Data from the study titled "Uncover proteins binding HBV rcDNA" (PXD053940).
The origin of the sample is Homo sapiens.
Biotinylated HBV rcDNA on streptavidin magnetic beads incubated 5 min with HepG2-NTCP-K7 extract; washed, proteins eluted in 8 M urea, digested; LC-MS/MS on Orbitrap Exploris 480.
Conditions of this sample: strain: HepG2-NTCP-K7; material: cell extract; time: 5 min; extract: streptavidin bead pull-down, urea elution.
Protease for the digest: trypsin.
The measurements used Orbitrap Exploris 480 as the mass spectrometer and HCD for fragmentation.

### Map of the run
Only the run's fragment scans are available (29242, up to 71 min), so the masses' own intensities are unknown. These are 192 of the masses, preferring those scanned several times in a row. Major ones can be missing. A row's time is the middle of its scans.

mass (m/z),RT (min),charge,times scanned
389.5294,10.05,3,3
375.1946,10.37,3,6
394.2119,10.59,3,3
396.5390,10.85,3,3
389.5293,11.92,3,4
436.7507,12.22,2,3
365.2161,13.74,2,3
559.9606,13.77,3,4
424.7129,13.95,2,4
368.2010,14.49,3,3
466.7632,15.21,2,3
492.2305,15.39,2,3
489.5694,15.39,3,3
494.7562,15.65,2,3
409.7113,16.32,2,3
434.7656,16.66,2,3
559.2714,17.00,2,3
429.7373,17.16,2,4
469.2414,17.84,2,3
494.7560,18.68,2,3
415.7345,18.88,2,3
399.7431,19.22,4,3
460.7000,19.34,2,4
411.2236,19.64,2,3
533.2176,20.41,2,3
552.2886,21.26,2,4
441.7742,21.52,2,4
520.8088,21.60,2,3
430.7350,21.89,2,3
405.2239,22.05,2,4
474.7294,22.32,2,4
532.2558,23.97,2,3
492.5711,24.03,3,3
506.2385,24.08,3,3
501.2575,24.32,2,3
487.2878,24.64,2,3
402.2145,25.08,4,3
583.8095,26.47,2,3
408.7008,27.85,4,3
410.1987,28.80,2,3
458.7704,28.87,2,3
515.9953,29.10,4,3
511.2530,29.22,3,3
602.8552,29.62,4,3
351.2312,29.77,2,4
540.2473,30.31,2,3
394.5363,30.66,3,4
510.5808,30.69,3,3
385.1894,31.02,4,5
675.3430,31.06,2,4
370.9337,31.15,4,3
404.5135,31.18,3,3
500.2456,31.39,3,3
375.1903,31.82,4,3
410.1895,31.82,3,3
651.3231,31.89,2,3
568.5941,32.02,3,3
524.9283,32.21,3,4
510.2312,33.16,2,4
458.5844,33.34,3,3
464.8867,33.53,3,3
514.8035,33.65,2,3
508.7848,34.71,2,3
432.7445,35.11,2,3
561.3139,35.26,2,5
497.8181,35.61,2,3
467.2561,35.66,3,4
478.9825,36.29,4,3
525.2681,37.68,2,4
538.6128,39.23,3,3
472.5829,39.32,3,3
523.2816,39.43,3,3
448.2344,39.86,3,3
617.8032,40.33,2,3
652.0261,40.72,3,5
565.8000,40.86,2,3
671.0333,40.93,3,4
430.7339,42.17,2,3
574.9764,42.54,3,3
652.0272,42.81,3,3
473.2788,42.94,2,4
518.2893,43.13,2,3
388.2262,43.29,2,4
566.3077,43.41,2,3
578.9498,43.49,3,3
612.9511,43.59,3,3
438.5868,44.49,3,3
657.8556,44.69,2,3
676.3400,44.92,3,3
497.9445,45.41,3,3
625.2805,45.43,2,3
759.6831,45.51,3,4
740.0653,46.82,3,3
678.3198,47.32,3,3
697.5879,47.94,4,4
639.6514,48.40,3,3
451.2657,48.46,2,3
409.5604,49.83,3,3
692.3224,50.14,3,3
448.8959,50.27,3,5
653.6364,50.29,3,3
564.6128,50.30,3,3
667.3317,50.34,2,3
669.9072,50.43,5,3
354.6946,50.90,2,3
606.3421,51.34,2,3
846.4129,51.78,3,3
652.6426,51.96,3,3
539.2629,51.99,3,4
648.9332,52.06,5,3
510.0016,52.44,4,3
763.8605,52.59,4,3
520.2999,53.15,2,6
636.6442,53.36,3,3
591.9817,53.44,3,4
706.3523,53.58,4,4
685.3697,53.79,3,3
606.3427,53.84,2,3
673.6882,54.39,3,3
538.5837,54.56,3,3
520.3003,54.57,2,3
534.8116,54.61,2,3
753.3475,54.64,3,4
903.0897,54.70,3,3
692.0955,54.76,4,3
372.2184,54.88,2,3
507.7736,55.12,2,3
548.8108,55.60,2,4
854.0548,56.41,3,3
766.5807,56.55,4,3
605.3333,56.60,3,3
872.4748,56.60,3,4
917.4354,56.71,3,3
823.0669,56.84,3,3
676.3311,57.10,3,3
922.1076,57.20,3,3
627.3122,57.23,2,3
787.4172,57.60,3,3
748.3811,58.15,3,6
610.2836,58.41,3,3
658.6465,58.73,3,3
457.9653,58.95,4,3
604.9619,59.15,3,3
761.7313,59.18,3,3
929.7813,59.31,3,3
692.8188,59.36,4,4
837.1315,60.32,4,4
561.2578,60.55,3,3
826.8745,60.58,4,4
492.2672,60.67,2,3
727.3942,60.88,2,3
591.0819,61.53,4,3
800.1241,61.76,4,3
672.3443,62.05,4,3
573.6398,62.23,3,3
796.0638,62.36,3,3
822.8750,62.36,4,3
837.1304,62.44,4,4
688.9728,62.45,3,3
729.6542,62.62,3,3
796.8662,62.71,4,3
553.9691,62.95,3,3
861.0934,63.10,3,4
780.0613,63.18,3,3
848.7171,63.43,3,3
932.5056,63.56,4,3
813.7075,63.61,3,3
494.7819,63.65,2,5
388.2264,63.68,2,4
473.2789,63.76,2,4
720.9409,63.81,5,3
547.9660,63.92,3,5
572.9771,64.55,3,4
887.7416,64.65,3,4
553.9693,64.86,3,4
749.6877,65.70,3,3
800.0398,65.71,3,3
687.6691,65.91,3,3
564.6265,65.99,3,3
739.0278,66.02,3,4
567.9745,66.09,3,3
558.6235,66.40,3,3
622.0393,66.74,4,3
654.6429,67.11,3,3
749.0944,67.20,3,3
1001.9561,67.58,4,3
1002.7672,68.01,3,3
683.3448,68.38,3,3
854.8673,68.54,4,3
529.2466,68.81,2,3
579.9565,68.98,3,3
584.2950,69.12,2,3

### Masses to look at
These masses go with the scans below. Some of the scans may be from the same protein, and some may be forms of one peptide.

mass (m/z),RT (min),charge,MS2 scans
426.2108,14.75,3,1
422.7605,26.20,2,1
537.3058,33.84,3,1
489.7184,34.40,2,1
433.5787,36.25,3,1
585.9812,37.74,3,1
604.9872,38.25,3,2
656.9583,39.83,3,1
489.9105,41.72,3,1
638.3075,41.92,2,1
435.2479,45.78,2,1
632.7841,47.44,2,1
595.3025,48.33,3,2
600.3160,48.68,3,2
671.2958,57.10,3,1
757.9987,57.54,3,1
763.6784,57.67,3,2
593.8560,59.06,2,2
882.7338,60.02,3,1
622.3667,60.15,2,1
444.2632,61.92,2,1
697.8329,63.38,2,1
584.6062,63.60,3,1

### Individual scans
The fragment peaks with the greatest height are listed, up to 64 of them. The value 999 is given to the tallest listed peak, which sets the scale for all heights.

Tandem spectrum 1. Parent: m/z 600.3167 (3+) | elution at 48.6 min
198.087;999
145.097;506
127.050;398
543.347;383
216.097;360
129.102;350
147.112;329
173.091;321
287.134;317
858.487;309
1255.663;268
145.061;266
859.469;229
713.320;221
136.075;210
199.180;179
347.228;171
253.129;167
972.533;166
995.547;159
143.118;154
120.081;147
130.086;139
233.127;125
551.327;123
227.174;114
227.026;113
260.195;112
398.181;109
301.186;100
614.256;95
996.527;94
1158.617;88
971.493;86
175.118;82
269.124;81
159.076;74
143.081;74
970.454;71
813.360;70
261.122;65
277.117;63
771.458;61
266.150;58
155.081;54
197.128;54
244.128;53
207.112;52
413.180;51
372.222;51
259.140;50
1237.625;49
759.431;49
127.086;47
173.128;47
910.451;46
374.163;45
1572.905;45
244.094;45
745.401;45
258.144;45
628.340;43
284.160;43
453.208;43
Assigned peaks:
  129.102 y1-H2O
  130.086 y1-NH3
  136.075 immonium Y
  143.081 internal AA
  145.061 b1
  147.112 y1
  159.076 internal AS
  197.128 internal VP
  198.087 b2-H2O
  216.097 b2
  233.127 internal PY-CO
  258.144 internal SGI
  259.140 a3
  260.195 y2
  261.122 internal PY
  266.150 internal PVS-H2O
  269.124 b3-H2O
  284.160 internal PVS
  287.134 b3
  347.228 y3
  374.163 b4
  398.181 internal PYH
  413.180 b5-H2O
  453.208 internal HSEV
  543.347 y5
  614.256 internal PYHSE
  628.340 y11++
  713.320 internal PYHSEV
  771.458 y7
  858.487 y8
  995.547 y9
  1158.617 y10
  1255.663 y11
Suggested sequence: [Carbamyl]-TAASGIPYHSEVPVSLK
Certainty: probable
Source protein: Spectrin beta chain, non-erythrocytic 1 (SPTBN1, Q01082)

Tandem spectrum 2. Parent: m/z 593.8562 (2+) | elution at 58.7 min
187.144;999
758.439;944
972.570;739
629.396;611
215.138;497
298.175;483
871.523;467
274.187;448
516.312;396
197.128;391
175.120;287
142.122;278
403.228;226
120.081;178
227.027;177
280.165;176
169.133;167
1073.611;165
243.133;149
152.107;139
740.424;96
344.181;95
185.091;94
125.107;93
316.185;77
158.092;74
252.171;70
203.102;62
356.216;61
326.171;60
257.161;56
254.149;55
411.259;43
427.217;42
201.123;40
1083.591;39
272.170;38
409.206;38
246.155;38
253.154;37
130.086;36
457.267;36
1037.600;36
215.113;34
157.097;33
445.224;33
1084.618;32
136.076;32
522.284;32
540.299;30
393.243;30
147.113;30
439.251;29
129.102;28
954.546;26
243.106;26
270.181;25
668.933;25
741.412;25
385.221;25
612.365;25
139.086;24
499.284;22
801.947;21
Assigned peaks:
  158.092 y1-NH3
  175.120 y1
  185.091 internal TT-H2O
  187.144 a2
  197.128 b2-H2O
  203.102 internal TT
  215.138 b2
  243.133 internal LE
  257.161 y2-NH3
  274.187 y2
  298.175 b3-H2O
  316.185 b3
  326.171 internal TLE-H2O
  344.181 internal TLE
  356.216 internal LEL
  385.221 y3-H2O
  403.228 y3
  411.259 b4-H2O
  457.267 internal TLEL
  499.284 y4-NH3
  516.312 y4
  540.299 b5-H2O
  612.365 y5-NH3
  629.396 y5
  740.424 y6-H2O
  741.412 y6-NH3
  758.439 y6
  871.523 y7
  972.570 y8
  1073.611 y9
Suggested sequence: LTTLELLEVR
Certainty: secure
Source protein: Spectrin beta chain, non-erythrocytic 1 (SPTBN1, Q01082)

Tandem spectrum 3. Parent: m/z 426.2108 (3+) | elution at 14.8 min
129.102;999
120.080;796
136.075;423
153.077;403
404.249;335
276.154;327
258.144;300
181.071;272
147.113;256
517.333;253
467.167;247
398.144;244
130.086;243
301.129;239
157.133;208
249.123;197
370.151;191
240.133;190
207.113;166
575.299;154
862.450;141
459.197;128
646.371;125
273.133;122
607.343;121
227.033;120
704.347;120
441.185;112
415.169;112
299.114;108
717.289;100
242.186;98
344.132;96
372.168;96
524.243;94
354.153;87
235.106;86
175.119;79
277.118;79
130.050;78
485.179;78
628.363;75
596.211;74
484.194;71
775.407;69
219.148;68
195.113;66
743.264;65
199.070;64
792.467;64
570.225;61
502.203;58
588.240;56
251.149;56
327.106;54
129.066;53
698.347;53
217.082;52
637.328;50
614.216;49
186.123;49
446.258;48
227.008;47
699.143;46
Assigned peaks:
  129.102 y1-H2O
  130.086 y1-NH3
  136.075 immonium Y
  147.113 y1
  153.077 a1
  181.071 b1
  258.144 y2-H2O
  276.154 y2
  344.132 b2
  404.249 y3
  415.169 b3
  484.194 b4-H2O
  502.203 b4
  517.333 y4
  628.363 y5-H2O
  646.371 y5
  775.407 y6
  862.450 y7
Suggested sequence: [Carbamyl]-HYASEEIKEK
Certainty: probable
Source protein: Spectrin beta chain, non-erythrocytic 1 (SPTBN1, Q01082)

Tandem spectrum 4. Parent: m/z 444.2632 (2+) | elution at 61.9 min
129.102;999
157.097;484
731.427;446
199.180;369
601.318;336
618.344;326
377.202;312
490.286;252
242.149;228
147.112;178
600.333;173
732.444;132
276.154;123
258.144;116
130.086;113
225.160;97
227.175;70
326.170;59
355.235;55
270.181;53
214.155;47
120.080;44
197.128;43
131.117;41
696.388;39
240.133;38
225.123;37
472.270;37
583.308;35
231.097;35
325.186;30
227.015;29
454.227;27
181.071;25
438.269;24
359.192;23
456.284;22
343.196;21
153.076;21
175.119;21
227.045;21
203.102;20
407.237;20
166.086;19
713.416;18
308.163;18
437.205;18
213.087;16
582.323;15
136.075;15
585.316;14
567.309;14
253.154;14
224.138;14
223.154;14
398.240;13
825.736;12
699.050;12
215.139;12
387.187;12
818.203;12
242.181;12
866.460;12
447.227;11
Assigned peaks:
  129.102 a1
  130.086 y1-NH3
  147.112 y1
  157.097 b1
  197.128 internal LT-H2O
  203.102 internal TE-CO
  213.087 internal TE-H2O
  214.155 internal LQ-CO
  215.139 internal LT
  231.097 internal TE
  242.149 internal LQ
  258.144 y2-H2O
  270.181 b2
  276.154 y2
  325.186 internal QLT-H2O
  343.196 internal QLT
  355.235 internal LQL
  359.192 y3-H2O
  377.202 y3
  398.240 b3
  456.284 internal LQLT
  490.286 y4
  600.333 y5-H2O
  601.318 y5-NH3
  618.344 y5
  713.416 y6-H2O
  731.427 y6
Suggested sequence: [Carbamyl]-LLQLTEK
Certainty: probable
Source protein: Spectrin beta chain, non-erythrocytic 1 (SPTBN1, Q01082) (or a close relative)

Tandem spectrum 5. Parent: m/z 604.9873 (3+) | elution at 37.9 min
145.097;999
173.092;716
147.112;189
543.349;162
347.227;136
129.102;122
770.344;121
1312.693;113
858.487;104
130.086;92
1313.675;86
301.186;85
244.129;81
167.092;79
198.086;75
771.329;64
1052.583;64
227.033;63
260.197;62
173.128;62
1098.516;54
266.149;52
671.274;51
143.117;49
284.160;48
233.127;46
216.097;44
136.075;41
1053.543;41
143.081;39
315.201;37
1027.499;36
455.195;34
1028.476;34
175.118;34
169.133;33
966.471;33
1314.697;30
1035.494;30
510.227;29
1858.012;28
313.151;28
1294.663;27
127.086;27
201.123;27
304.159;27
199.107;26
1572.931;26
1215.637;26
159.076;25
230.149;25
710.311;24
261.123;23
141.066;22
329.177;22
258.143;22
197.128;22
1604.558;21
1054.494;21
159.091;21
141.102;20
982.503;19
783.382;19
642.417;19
Against scan 1, this peptide measures about 14.01 Da heavier. The peaks in common include scan 1's y1, y2, y3, y5 and y8.
Assigned peaks:
  129.102 y1-H2O
  130.086 y1-NH3
  136.075 immonium Y
  141.066 internal AS-H2O
  143.081 internal AA
  145.097 a2
  147.112 y1
  159.076 internal AS
  169.133 internal VP-CO
  173.092 b2
  173.128 internal SL-CO
  197.128 internal VP
  198.086 internal ASG-H2O
  201.123 internal SL
  216.097 internal ASG
  233.127 internal PY-CO
  244.129 b3
  258.143 internal SGI
  260.197 y2
  261.123 internal PY
  266.149 internal PVS-H2O
  284.160 internal PVS
  313.151 b4-H2O
  347.227 y3
  510.227 internal H[Carbamidomethyl]SEV
  543.349 y5
  642.417 y6
  671.274 internal PYH[Carbamidomethyl]SE
  770.344 internal PYH[Carbamidomethyl]SEV
  858.487 y8
  1052.583 y9
  1215.637 y10
  1294.663 y11-H2O
  1312.693 y11
Suggested sequence: TAASGIPYH[Carbamidomethyl]SEVPVSLK
Certainty: favoured
Source protein: Spectrin beta chain, non-erythrocytic 1 (SPTBN1, Q01082), if the peptide is right

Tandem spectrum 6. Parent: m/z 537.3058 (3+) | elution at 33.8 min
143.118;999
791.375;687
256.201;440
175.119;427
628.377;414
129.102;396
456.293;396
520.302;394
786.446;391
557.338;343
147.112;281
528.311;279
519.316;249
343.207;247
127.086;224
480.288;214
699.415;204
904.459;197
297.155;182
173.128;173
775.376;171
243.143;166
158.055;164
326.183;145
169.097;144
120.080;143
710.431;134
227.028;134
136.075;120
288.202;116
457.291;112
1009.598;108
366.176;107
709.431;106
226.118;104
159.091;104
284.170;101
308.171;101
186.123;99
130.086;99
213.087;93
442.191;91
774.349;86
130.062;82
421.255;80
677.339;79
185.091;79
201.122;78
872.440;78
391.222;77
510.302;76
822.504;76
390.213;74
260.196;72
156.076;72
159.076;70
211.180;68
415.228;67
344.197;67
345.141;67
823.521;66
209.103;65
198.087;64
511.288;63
Assigned peaks:
  175.119 y1
  226.118 b2-NH3
  243.143 b2
  297.155 internal PAQ
  326.183 b3-H2O
  343.207 y3
  344.197 b3
  415.228 b4
  456.293 y4
  510.302 b5-H2O
  511.288 b5-NH3
  528.311 b5
  557.338 y5
  628.377 y6
  699.415 y7
  786.446 y8
Suggested sequence: [Carbamyl]-AKTALPAQSAATLPAR
Certainty: uncertain
Close rivals: AK[Carbamyl]TALPAQSAATLPAR, uncertain
These differ only in where the modification sits.
Source protein: Spectrin beta chain, non-erythrocytic 1 (SPTBN1, Q01082)

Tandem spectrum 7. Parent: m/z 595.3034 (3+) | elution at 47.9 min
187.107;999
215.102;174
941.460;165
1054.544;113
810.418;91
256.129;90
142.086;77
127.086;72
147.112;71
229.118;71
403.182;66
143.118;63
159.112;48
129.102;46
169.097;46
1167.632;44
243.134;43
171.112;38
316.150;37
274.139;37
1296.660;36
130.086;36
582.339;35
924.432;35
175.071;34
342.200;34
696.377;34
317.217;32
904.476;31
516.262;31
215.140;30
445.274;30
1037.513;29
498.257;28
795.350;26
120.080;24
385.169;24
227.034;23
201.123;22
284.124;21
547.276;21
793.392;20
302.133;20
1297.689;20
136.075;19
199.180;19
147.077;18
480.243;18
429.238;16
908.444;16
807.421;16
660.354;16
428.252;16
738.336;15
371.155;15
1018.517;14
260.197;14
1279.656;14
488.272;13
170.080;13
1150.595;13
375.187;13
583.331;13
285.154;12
Assigned peaks:
  129.102 y1-H2O
  130.086 y1-NH3
  143.118 internal GI-CO
  147.077 internal SS-CO
  147.112 y1
  159.112 y3++
  171.112 internal GI
  175.071 internal SS
  187.107 a2
  201.123 internal VE-CO
  215.102 b2
  215.140 internal EL-CO
  229.118 internal VE
  243.134 internal EL
  260.197 y2
  274.139 a3
  284.124 b3-H2O
  302.133 b3
  316.150 internal SVE
  317.217 y3
  342.200 internal VEL
  371.155 b4-H2O
  403.182 internal SSVE
  428.252 y4-NH3
  445.274 y4
  582.339 y5
  696.377 y6
  793.392 y7-NH3
  810.418 y7
  924.432 y8-NH3
  941.460 y8
  1037.513 y9-NH3
  1054.544 y9
  1150.595 y10-NH3
  1167.632 y10
  1279.656 y11-NH3
  1296.660 y11
Suggested sequence: DVSSVELLMNNHQGIK
Certainty: secure
Source protein: Spectrin beta chain, non-erythrocytic 1 (SPTBN1, Q01082)

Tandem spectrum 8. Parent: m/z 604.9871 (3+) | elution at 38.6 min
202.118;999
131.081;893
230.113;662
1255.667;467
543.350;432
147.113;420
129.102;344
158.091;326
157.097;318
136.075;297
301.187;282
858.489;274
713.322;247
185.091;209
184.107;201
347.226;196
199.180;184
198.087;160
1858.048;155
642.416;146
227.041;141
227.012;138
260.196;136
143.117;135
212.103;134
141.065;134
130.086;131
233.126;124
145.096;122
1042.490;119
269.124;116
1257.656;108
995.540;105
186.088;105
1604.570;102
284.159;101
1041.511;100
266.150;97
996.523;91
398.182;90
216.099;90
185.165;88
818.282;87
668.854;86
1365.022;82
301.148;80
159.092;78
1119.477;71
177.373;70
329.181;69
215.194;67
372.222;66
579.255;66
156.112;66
Against scan 1, the neutral mass is about 14.01 Da heavier. Shared peaks include that scan's y1, y2, y3, y5, y8, y9 and y11. Shifted by that mass: scan 1's b2 to 230.113, b3 to 301.148.
Assigned peaks:
  129.102 y1-H2O
  130.086 y1-NH3
  131.081 a1
  136.075 immonium Y
  147.113 y1
  198.087 internal ASG-H2O
  202.118 a2
  212.103 b2-H2O
  216.099 internal ASG
  230.113 b2
  260.196 y2
  266.150 internal PVS-H2O
  284.159 internal PVS
  301.148 b3
  329.181 internal ASGI
  347.226 y3
  398.182 internal PYH
  543.350 y5
  642.416 y6
  713.322 internal PYHSEV
  858.489 y8
  995.540 y9
  1042.490 b10
  1255.667 y11
Suggested sequence: [Carbamidomethyl]-TAASGIPYHSEVPVSLK
Certainty: favoured
Source protein: Spectrin beta chain, non-erythrocytic 1 (SPTBN1, Q01082), if the peptide is right

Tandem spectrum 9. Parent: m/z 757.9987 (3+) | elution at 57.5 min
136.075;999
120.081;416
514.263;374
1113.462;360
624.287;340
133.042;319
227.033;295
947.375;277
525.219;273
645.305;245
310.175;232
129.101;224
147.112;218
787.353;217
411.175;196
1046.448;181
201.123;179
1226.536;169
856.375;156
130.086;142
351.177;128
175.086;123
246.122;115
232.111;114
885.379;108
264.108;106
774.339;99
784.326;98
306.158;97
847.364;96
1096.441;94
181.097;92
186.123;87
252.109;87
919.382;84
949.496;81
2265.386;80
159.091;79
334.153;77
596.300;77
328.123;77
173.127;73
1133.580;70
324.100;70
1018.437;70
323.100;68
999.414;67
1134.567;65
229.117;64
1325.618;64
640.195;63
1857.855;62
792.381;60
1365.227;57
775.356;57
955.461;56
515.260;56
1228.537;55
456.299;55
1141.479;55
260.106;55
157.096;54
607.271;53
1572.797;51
Assigned peaks:
  120.081 immonium F
  129.101 y1-H2O
  130.086 y1-NH3
  133.042 immonium C(cam)
  136.075 immonium Y
  147.112 y1
  159.091 immonium W
  232.111 internal C[Carbamidomethyl]V-CO
  246.122 a2
  252.109 internal HN
  260.106 internal C[Carbamidomethyl]V
  310.175 y2
  324.100 internal YC[Carbamidomethyl]
  351.177 internal HNV
  411.175 b3
  514.263 y4
  525.219 b4
  624.287 b5
  645.305 y5
  774.339 y6
  787.353 b6
  885.379 y7
  919.382 a7
  947.375 b7
  999.414 y8
  1046.448 b8
  1096.441 y9-NH3
  1113.462 y9
  1226.536 y10
  1325.618 y11
Suggested sequence: SWHNVYC[Carbamidomethyl]VINNQ[Ammonia-loss]EMGFYK
Certainty: outside chance
Close rivals: SWHNVYC[Carbamidomethyl]VINN[Ammonia-loss]QEMGFYK, outside chance; SWHNVYC[Carbamidomethyl]VIN[Ammonia-loss]NQEMGFYK, outside chance
These differ only in where the modification sits.
Source protein: Spectrin beta chain, non-erythrocytic 1 (SPTBN1, Q01082), if the peptide is right

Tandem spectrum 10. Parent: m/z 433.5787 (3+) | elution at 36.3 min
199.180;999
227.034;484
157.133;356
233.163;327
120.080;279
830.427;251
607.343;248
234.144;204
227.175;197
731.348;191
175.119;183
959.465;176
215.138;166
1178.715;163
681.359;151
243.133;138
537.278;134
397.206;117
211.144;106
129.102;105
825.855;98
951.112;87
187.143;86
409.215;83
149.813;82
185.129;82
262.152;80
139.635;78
Assigned peaks:
  120.080 immonium F
  175.119 y1
  199.180 a2
  215.138 internal LE-CO
  227.175 b2
  243.133 internal LE
  262.152 y2
  409.215 y3
  537.278 y4
  731.348 y5
  830.427 y6
  959.465 y7
Suggested sequence: LILEVH[Carbamidomethyl]QFSR
Certainty: probable
Source protein: Spectrin beta chain, non-erythrocytic 1 (SPTBN1, Q01082)

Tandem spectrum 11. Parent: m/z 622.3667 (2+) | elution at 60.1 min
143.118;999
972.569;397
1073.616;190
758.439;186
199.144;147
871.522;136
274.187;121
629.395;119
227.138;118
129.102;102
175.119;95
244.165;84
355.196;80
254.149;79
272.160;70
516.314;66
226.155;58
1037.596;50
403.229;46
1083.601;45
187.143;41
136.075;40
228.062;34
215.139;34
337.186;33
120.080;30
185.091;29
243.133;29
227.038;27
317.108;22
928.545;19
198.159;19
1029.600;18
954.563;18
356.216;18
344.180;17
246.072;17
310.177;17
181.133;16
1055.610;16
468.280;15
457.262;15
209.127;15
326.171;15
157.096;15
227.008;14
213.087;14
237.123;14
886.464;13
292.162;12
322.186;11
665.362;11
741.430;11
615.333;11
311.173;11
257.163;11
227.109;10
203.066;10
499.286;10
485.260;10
Assigned peaks: none made
Suggested sequence: no peptide assigned

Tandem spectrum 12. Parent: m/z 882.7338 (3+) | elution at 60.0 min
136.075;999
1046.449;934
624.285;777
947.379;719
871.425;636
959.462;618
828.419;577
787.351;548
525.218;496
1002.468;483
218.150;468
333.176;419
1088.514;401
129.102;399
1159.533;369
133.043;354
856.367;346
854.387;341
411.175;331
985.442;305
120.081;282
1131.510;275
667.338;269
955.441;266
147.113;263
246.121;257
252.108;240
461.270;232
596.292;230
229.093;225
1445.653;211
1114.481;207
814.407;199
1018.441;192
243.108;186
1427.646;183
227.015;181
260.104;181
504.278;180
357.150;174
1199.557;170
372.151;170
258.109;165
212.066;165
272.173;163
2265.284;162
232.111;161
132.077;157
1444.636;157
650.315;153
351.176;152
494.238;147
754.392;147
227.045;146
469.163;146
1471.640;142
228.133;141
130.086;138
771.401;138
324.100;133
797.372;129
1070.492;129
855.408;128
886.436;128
Assigned peaks:
  120.081 immonium F
  129.102 y1-H2O
  130.086 y1-NH3
  133.043 immonium C(cam)
  136.075 immonium Y
  147.113 y1
  218.150 y2
  228.133 internal IN
  229.093 internal NN
  232.111 internal C[Carbamidomethyl]V-CO
  243.108 internal NQ
  246.121 a2
  252.108 internal HN
  258.109 internal QE
  260.104 internal C[Carbamidomethyl]V
  324.100 internal YC[Carbamidomethyl]
  333.176 y3
  351.176 internal HNV
  357.150 internal NNQ
  372.151 internal NQE
  411.175 b3
  504.278 y4
  525.218 b4
  596.292 a5
  624.285 b5
  650.315 y5-NH3
  667.338 y5
  787.351 b6
  814.407 y6
  871.425 y7
  947.379 b7
  985.442 y8-NH3
  1002.468 y8
  1046.449 b8
  1114.481 y9-NH3
  1131.510 y9
  1159.533 b9
Suggested sequence: SWHNVYC[Carbamidomethyl]VINNQEMGFYK[Carbamyl]DAK
Certainty: probable
Source protein: Spectrin beta chain, non-erythrocytic 1 (SPTBN1, Q01082)

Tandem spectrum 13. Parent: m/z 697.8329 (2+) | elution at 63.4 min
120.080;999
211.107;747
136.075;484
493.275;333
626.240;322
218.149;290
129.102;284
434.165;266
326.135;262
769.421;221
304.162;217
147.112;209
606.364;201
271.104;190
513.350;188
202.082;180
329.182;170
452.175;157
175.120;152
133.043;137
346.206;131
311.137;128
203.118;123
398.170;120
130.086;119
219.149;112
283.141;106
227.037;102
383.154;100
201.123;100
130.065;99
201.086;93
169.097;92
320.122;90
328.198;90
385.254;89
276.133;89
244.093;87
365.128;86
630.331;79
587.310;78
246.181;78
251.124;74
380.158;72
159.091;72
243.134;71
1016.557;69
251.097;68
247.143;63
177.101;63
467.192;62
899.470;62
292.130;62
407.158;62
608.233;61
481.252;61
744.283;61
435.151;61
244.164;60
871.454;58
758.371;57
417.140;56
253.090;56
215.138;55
Assigned peaks:
  120.080 immonium F
  129.102 y1-H2O
  130.086 y1-NH3
  136.075 immonium Y
  147.112 y1
  201.123 y2-NH3
  211.107 b2
  218.149 y2
  244.093 internal NE
  276.133 internal FQ
  326.135 b3
  328.198 y3-H2O
  329.182 y3-NH3
  346.206 y3
  383.154 b4
  407.158 internal NEY
  493.275 y4
  606.364 y5
  608.233 b6-H2O
  626.240 b6
  769.421 y6
Suggested sequence: LN[Ammonia-loss]DGNEYLFQAK
Certainty: favoured
Source protein: Spectrin beta chain, non-erythrocytic 1 (SPTBN1, Q01082), if the peptide is right

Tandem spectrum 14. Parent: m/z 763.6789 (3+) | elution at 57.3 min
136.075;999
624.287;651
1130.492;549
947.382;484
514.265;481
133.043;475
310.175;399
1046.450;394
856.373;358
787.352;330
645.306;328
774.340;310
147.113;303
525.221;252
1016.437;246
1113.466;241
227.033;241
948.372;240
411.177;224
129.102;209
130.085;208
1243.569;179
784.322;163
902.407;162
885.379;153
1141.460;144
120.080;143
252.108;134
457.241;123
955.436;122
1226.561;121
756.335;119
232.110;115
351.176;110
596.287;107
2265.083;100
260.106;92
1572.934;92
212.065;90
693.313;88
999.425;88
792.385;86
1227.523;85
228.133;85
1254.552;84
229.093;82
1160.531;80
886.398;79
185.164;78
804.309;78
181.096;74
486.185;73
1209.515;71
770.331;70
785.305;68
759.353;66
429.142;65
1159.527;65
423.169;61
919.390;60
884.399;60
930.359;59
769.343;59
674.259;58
Relative to scan 12, the neutral mass is about 357.16 Da lighter. The peaks in common include scan 12's b3, b4, b5, b6, b7, b8, b9 and y1. Moved by the same mass: that scan's y5 to 310.175 (y2 here), y6 to 457.241 (y3 here), y7 to 514.265 (y4 here), y8 to 645.306 (y5 here), y9 to 774.340 (y6 here).
Assigned peaks:
  120.080 immonium F
  129.102 y1-H2O
  130.085 y1-NH3
  133.043 immonium C(cam)
  136.075 immonium Y
  147.113 y1
  228.133 internal IN
  229.093 internal NN
  232.110 internal C[Carbamidomethyl]V-CO
  252.108 internal HN
  260.106 internal C[Carbamidomethyl]V
  310.175 y2
  351.176 internal HNV
  411.177 b3
  423.169 internal VYC[Carbamidomethyl]
  457.241 y3
  514.265 y4
  525.221 b4
  624.287 b5
  645.306 y5
  756.335 y6-H2O
  759.353 a6
  769.343 b6-H2O
  770.331 b6-NH3
  774.340 y6
  787.352 b6
  884.399 y7-H2O
  885.379 y7-NH3
  902.407 y7
  919.390 a7
  930.359 b7-NH3
  947.382 b7
  999.425 y8-NH3
  1046.450 b8
  1113.466 y9-NH3
  1130.492 y9
  1159.527 b9
  1160.531 b9 iso1
  1226.561 y10-NH3
  1243.569 y10
Suggested sequence: SWHNVYC[Carbamidomethyl]VINNQEMGFYK
Certainty: secure
Source protein: Spectrin beta chain, non-erythrocytic 1 (SPTBN1, Q01082)

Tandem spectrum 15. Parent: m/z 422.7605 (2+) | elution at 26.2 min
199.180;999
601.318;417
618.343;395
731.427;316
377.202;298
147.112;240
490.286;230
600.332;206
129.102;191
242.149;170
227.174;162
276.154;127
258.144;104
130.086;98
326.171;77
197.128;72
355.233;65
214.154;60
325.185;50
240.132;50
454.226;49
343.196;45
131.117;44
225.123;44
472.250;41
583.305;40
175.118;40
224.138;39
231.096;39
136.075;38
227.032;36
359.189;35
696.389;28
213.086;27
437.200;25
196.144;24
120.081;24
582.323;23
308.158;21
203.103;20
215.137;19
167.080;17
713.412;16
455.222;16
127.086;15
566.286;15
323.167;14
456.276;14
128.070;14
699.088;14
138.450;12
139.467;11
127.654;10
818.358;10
Against scan 4, this peptide measures about 43.01 Da lighter. Shared peaks include scan 4's y1, y2, y3, y4, y5 and y6. Moved by the same mass: that scan's b2 to 227.174, b3 to 355.233.
Assigned peaks:
  129.102 y1-H2O
  130.086 y1-NH3
  147.112 y1
  197.128 internal LT-H2O
  199.180 a2
  203.103 internal TE-CO
  213.086 internal TE-H2O
  214.154 internal LQ-CO
  215.137 internal LT
  227.174 b2
  231.096 internal TE
  242.149 internal LQ
  258.144 y2-H2O
  276.154 y2
  325.185 internal QLT-H2O
  343.196 internal QLT
  355.233 b3
  359.189 y3-H2O
  377.202 y3
  456.276 internal LQLT
  490.286 y4
  600.332 y5-H2O
  601.318 y5-NH3
  618.343 y5
  713.412 y6-H2O
  731.427 y6
Suggested sequence: LLQLTEK
Certainty: secure
Source protein: Spectrin beta chain, non-erythrocytic 1 (SPTBN1, Q01082) (or a close relative)

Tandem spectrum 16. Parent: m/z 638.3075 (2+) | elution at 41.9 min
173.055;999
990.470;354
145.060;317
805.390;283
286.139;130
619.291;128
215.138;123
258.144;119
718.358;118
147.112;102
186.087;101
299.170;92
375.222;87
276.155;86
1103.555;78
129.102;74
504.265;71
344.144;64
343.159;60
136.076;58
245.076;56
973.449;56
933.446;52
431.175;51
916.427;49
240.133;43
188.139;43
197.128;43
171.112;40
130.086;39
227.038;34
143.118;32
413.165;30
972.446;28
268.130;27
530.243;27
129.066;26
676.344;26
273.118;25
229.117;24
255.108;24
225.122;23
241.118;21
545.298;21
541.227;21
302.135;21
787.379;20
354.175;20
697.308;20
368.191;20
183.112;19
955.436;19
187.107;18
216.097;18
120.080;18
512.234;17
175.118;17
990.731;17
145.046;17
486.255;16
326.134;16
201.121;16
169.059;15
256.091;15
Assigned peaks:
  129.102 y1-H2O
  130.086 y1-NH3
  143.118 internal IG-CO
  145.060 a1
  147.112 y1
  171.112 internal IG
  173.055 b1
  186.087 internal GQ
  187.107 internal SV
  201.121 internal EV-CO
  216.097 internal QS
  229.117 internal EV
  245.076 internal DE
  255.108 internal GQS-H2O
  258.144 a2
  268.130 b2-H2O
  273.118 internal GQS
  276.155 y2
  286.139 b2
  299.170 internal IGQ
  302.135 internal SVD
  326.134 internal VDE-H2O
  343.159 b3
  344.144 internal VDE
  375.222 y3
  431.175 internal SVDE
  486.255 y4-H2O
  504.265 y4
  541.227 b5-NH3
  619.291 y5
  718.358 y6
  787.379 y7-H2O
  805.390 y7
  916.427 y8-NH3
  933.446 y8
  973.449 y9-NH3
  990.470 y9
  1103.555 y10
Suggested sequence: [Carbamyl]-EIGQSVDEVEK
Certainty: probable
Source protein: Spectrin beta chain, non-erythrocytic 1 (SPTBN1, Q01082)

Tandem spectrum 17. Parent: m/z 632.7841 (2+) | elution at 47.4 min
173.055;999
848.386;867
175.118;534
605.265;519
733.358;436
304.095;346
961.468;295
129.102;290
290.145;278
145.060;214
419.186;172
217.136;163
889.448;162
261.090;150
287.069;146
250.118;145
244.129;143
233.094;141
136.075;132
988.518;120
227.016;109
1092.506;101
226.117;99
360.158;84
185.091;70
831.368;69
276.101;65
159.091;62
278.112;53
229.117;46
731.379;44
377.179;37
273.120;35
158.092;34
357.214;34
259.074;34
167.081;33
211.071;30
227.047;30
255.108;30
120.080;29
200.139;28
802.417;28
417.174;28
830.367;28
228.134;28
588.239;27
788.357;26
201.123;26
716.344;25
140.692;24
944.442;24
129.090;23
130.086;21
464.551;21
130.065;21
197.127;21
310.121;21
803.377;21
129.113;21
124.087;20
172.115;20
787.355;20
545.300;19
Assigned peaks:
  129.113 immonium R
  145.060 a1
  158.092 y1-NH3
  159.091 immonium W
  173.055 b1
  175.118 y1
  201.123 internal ID-CO
  229.117 internal ID
  244.129 internal DK
  273.120 y2-NH3
  276.101 a2
  290.145 y2
  304.095 b2
  357.214 internal IDK
  360.158 internal MID
  417.174 b3
  419.186 y3
  588.239 y4-NH3
  605.265 y4
  733.358 y5
  848.386 y6
  944.442 y7-NH3
  961.468 y7
  1092.506 y8
Suggested sequence: [Carbamyl]-EMIDKWEDR
Certainty: probable
Source protein: Spectrin beta chain, non-erythrocytic 1 (SPTBN1, Q01082)

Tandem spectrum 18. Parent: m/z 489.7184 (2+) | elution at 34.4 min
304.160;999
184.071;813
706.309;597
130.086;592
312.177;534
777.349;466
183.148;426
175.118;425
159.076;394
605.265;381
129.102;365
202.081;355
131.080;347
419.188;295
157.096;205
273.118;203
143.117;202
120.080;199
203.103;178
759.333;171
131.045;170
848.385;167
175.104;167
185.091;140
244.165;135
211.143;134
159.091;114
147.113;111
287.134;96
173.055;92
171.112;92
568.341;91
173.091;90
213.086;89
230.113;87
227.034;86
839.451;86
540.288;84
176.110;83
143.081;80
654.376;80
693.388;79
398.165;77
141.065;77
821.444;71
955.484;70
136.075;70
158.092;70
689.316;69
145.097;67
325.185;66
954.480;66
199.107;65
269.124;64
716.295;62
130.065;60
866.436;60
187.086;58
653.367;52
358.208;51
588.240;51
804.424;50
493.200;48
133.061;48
Assigned peaks:
  131.045 b1
  143.081 internal AA
  145.097 internal AT-CO
  158.092 y1-NH3
  159.091 immonium W
  173.091 internal AT
  175.118 y1
  184.071 b2-H2O
  202.081 b2
  273.118 b3
  287.134 y2-NH3
  304.160 y2
  419.188 y3
  588.240 y4-NH3
  605.265 y4
  706.309 y5
  759.333 y6-H2O
  777.349 y6
  848.385 y7
Suggested sequence: [Carbamyl]-SAATWDER
Certainty: probable
Source protein: Spectrin beta chain, non-erythrocytic 1 (SPTBN1, Q01082)

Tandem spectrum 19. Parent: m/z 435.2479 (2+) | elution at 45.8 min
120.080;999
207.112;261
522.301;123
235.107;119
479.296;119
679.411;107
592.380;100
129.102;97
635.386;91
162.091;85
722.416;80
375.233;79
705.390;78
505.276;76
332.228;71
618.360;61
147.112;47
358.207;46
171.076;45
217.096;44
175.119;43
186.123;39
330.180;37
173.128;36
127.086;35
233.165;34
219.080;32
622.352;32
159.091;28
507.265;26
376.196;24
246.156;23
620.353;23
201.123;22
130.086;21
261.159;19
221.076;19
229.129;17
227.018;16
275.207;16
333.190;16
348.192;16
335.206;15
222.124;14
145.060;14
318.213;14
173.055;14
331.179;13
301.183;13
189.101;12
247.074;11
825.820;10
Assigned peaks:
  120.080 immonium F
  129.102 y1-H2O
  130.086 y1-NH3
  147.112 y1
  173.128 internal SL-CO
  201.123 internal SL
  207.112 a2
  217.096 b2-H2O
  229.129 internal GK[Carbamyl]
  233.165 internal LF-CO
  235.107 b2
  261.159 internal LF
  301.183 y2-NH3
  318.213 y2
  330.180 b3-H2O
  348.192 b3
  358.207 y3-NH3
  375.233 y3
  376.196 internal FGK[Carbamyl]
  505.276 y4-NH3
  522.301 y4
  618.360 y5-NH3
  635.386 y5
  705.390 y6-NH3
  722.416 y6
Suggested sequence: FSLFGK[Carbamyl]K
Certainty: probable
Source protein: Spectrin beta chain, non-erythrocytic 1 (SPTBN1, Q01082)

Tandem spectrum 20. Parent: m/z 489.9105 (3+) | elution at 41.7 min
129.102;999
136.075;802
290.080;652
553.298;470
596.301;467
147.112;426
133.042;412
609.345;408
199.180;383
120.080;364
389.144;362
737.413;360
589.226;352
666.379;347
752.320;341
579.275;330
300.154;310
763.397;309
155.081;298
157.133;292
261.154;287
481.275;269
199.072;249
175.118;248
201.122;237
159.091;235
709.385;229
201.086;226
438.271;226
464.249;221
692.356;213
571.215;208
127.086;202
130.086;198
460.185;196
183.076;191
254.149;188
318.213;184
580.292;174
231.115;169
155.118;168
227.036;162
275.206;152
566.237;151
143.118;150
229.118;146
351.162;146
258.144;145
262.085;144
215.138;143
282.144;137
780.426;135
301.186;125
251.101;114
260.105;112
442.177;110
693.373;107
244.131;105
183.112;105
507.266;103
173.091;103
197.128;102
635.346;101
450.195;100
Assigned peaks:
  129.102 y1-H2O
  130.086 y1-NH3
  133.042 immonium C(cam)
  136.075 immonium Y
  147.112 y1
  173.091 a2
  183.076 b2-H2O
  201.086 b2
  282.144 b3-H2O
  300.154 b3
  301.186 y2-NH3
  318.213 y2
  442.177 b4-H2O
  450.195 internal DYK[Carbamyl]
  460.185 b4
  464.249 y3-NH3
  481.275 y3
  571.215 b5-H2O
  579.275 y4-NH3
  589.226 b5
  596.301 y4
  692.356 y5-NH3
  709.385 y5
  763.397 y6-NH3
  780.426 y6
Suggested sequence: EAVC[Carbamidomethyl]EVALDYK[Carbamyl]K
Certainty: probable
Source protein: Spectrin beta chain, non-erythrocytic 1 (SPTBN1, Q01082)

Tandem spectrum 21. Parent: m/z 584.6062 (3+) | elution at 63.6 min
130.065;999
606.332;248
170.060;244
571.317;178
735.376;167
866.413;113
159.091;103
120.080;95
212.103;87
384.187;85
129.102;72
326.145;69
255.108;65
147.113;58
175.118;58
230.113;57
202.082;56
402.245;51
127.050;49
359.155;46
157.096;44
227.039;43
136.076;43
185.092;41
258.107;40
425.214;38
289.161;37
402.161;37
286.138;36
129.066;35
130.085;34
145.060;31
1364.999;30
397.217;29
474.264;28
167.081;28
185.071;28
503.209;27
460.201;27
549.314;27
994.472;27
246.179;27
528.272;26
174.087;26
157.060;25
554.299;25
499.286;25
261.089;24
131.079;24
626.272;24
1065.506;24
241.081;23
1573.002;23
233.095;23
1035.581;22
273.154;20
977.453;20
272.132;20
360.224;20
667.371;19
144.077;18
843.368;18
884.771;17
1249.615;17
Assigned peaks:
  120.080 immonium F
  145.060 b1
  175.118 y1
  255.108 b2-H2O
  272.132 y2-NH3
  286.138 internal TPS
  289.161 y2
  359.155 internal QET
  384.187 internal PSAQ
  402.161 b3
  402.245 y3
  503.209 b4
  549.314 y4
  606.332 y5
  735.376 y6
  866.413 y7
  977.453 y8-NH3
  994.472 y8
  1065.506 y9
Suggested sequence: [Carbamyl]-TQETPSAQMEGFLNR
Certainty: favoured
Source protein: Spectrin beta chain, non-erythrocytic 1 (SPTBN1, Q01082), if the peptide is right

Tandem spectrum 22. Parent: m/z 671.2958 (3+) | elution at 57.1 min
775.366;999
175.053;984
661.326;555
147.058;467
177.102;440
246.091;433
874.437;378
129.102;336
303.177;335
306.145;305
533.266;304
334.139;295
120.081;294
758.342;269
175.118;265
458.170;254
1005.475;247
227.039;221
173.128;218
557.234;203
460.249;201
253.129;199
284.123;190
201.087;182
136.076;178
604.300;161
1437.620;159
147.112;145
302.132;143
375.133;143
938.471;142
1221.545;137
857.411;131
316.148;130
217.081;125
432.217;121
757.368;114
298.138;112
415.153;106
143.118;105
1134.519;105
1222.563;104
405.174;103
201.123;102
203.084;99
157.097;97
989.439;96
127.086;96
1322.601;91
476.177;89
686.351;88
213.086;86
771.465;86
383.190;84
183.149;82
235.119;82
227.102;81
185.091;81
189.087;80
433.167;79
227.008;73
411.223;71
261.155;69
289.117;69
Assigned peaks:
  147.058 a1
  173.128 internal TV-CO
  175.053 b1
  175.118 y1
  189.087 internal TS
  201.087 internal AE
  201.123 internal TV
  217.081 internal DT
  246.091 b2
  284.123 internal AET-H2O
  298.138 internal TVD-H2O
  302.132 internal AET
  303.177 y2
  316.148 internal TVD
  375.133 b3
  432.217 y3
  458.170 b4-H2O
  476.177 b4
  533.266 y4
  557.234 b5-H2O
  604.300 y5
  661.326 y6
  758.342 y7-NH3
  775.366 y7
  857.411 y8-NH3
  874.437 y8
  1005.475 y9
  1134.519 y10
  1221.545 y11
  1322.601 y12
  1437.620 y13
Suggested sequence: [Carbamyl]-MAETVDTSEMVNGATEQR
Certainty: probable
Source protein: Spectrin beta chain, non-erythrocytic 1 (SPTBN1, Q01082)

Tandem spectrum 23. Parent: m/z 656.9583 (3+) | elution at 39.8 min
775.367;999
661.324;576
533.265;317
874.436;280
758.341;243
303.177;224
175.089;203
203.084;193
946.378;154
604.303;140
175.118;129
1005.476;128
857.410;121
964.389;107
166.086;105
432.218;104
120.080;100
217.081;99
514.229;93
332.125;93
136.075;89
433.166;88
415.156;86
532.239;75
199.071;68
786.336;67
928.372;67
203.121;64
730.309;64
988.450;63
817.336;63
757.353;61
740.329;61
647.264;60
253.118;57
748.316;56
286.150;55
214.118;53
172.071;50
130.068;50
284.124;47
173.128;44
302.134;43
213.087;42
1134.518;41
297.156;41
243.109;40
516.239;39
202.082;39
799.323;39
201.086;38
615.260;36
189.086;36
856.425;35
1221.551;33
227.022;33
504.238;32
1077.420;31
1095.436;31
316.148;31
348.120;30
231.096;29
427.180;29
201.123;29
Against scan 22, this peptide measures about 43.01 Da lighter. The peaks in common include that scan's y4, y5, y6, y7, y8, y9, y10 and y11. Moved by the same mass: scan 22's b2 to 203.084, b3 to 332.125.
Assigned peaks:
  172.071 internal NG
  173.128 internal TV-CO
  175.089 a2
  175.118 y1
  189.086 internal TS
  199.071 internal DT-H2O
  201.086 internal AE
  201.123 internal TV
  203.084 b2
  213.087 internal ET-H2O
  214.118 internal VN
  217.081 internal DT
  231.096 internal ET
  243.109 internal NGA
  284.124 internal AET-H2O
  286.150 y2-NH3
  302.134 internal AET
  303.177 y2
  316.148 internal TVD
  332.125 b3
  348.120 internal SEM
  432.218 y3
  514.229 b5-H2O
  516.239 y4-NH3
  532.239 b5
  533.265 y4
  604.303 y5
  647.264 b6
  661.324 y6
  730.309 b7-H2O
  748.316 b7
  757.353 y7-H2O
  758.341 y7-NH3
  775.367 y7
  817.336 b8-H2O
  856.425 y8-H2O
  857.410 y8-NH3
  874.436 y8
  946.378 b9-H2O
  964.389 b9
  988.450 y9-NH3
  1005.476 y9
  1077.420 b10-H2O
  1095.436 b10
  1134.518 y10
  1221.551 y11
Suggested sequence: MAETVDTSEMVNGATEQR
Certainty: secure
Source protein: Spectrin beta chain, non-erythrocytic 1 (SPTBN1, Q01082)

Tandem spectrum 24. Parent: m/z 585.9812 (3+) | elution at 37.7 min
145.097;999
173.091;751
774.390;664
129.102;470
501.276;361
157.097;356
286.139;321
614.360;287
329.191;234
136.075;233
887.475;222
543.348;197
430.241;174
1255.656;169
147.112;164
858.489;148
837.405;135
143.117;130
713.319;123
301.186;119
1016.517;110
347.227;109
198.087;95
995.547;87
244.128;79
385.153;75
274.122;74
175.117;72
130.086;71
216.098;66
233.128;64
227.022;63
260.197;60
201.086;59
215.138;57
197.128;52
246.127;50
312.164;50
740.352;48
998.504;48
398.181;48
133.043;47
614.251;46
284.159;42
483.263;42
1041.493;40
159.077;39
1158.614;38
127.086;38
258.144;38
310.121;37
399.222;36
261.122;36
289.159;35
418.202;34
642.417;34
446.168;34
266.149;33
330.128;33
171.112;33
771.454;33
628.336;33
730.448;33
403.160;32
Relative to scan 1, this peptide measures about 43.01 Da lighter. Recurring here: scan 1's y3, y5, y7, y8, y9, y10, y11 and y11++. Moved by the same mass: that scan's b2 to 173.091, b3 to 244.128.
Assigned peaks:
  129.102 y1-H2O
  130.086 y1-NH3
  136.075 immonium Y
  143.117 internal GI-CO
  145.097 a2
  147.112 y1
  159.077 internal AS
  171.112 internal GI
  173.091 b2
  197.128 internal VP
  198.087 internal ASG-H2O
  215.138 y4-NH3++
  216.098 internal ASG
  233.128 internal PY-CO
  244.128 b3
  258.144 internal SGI
  260.197 y2
  261.122 internal PY
  266.149 internal PVS-H2O
  284.159 internal PVS
  347.227 y3
  398.181 internal PYH
  543.348 y5
  614.251 internal PYHSE
  628.336 y11++
  642.417 y6
  713.319 internal PYHSEV
  771.454 y7
  858.489 y8
  995.547 y9
  1158.614 y10
  1255.656 y11
Suggested sequence: TAASGIPYHSEVPVSLK
Certainty: secure
Source protein: Spectrin beta chain, non-erythrocytic 1 (SPTBN1, Q01082)
Probable co-eluting peptide: GVEIC[Carbamidomethyl]IATPGR, 2+, precursor 586.81. Ions: b2 157.097, y1 175.117, b3 286.139, y3 329.191, b4 399.222, y4 430.241, y5 501.276, y6 614.360, y7 774.390, y8 887.475, y9 1016.517

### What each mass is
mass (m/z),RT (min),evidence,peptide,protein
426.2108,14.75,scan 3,[Carbamyl]-HYASEEIKEK,SPTBN1
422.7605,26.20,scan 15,LLQLTEK,SPTBN1 (or a close relative)
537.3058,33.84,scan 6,[Carbamyl]-AKTALPAQSAATLPAR (site uncertain),SPTBN1
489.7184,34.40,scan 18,[Carbamyl]-SAATWDER,SPTBN1
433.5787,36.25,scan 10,LILEVH[Carbamidomethyl]QFSR,SPTBN1
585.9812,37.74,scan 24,TAASGIPYHSEVPVSLK,SPTBN1
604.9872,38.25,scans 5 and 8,TAASGIPYH[Carbamidomethyl]SEVPVSLK (uncertain),"SPTBN1, if the peptide is right"
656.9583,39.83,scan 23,MAETVDTSEMVNGATEQR,SPTBN1
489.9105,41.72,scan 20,EAVC[Carbamidomethyl]EVALDYK[Carbamyl]K,SPTBN1
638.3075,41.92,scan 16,[Carbamyl]-EIGQSVDEVEK,SPTBN1
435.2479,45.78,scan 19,FSLFGK[Carbamyl]K,SPTBN1
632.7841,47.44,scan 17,[Carbamyl]-EMIDKWEDR,SPTBN1
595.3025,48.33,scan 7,DVSSVELLMNNHQGIK,SPTBN1
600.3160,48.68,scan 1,[Carbamyl]-TAASGIPYHSEVPVSLK,SPTBN1
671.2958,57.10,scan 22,[Carbamyl]-MAETVDTSEMVNGATEQR,SPTBN1
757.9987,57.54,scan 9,SWHNVYC[Carbamidomethyl]VINNQ[Ammonia-loss]EMGFYK (only a guess),"SPTBN1, if the peptide is right"
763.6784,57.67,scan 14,SWHNVYC[Carbamidomethyl]VINNQEMGFYK,SPTBN1
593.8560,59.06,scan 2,LTTLELLEVR,SPTBN1
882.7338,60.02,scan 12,SWHNVYC[Carbamidomethyl]VINNQEMGFYK[Carbamyl]DAK,SPTBN1
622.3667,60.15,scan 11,unassigned,-
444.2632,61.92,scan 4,[Carbamyl]-LLQLTEK,SPTBN1 (or a close relative)
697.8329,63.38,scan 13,LN[Ammonia-loss]DGNEYLFQAK (uncertain),"SPTBN1, if the peptide is right"
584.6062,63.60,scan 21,[Carbamyl]-TQETPSAQMEGFLNR (uncertain),"SPTBN1, if the peptide is right"

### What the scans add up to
- Scans 1, 2, 3, 4, 6, 7, 10, 12, 14, 15, 16, 17, 18, 19, 20, 22, 23 and 24: 15 peptides of Spectrin beta chain, non-erythrocytic 1 (SPTBN1, Q01082). These scans cover residues 1942-1957, 1982-1998, 2001-2009, 2015-2024, 2044-2054, 2065-2072, 2079-2088, 2141-2158, 2176-2191, 2221-2270 and 2357-2363 of its 2364 residues. 1 of the peptides could also come from a close relative. Scans 5, 8, 9, 13 and 21 may belong here too.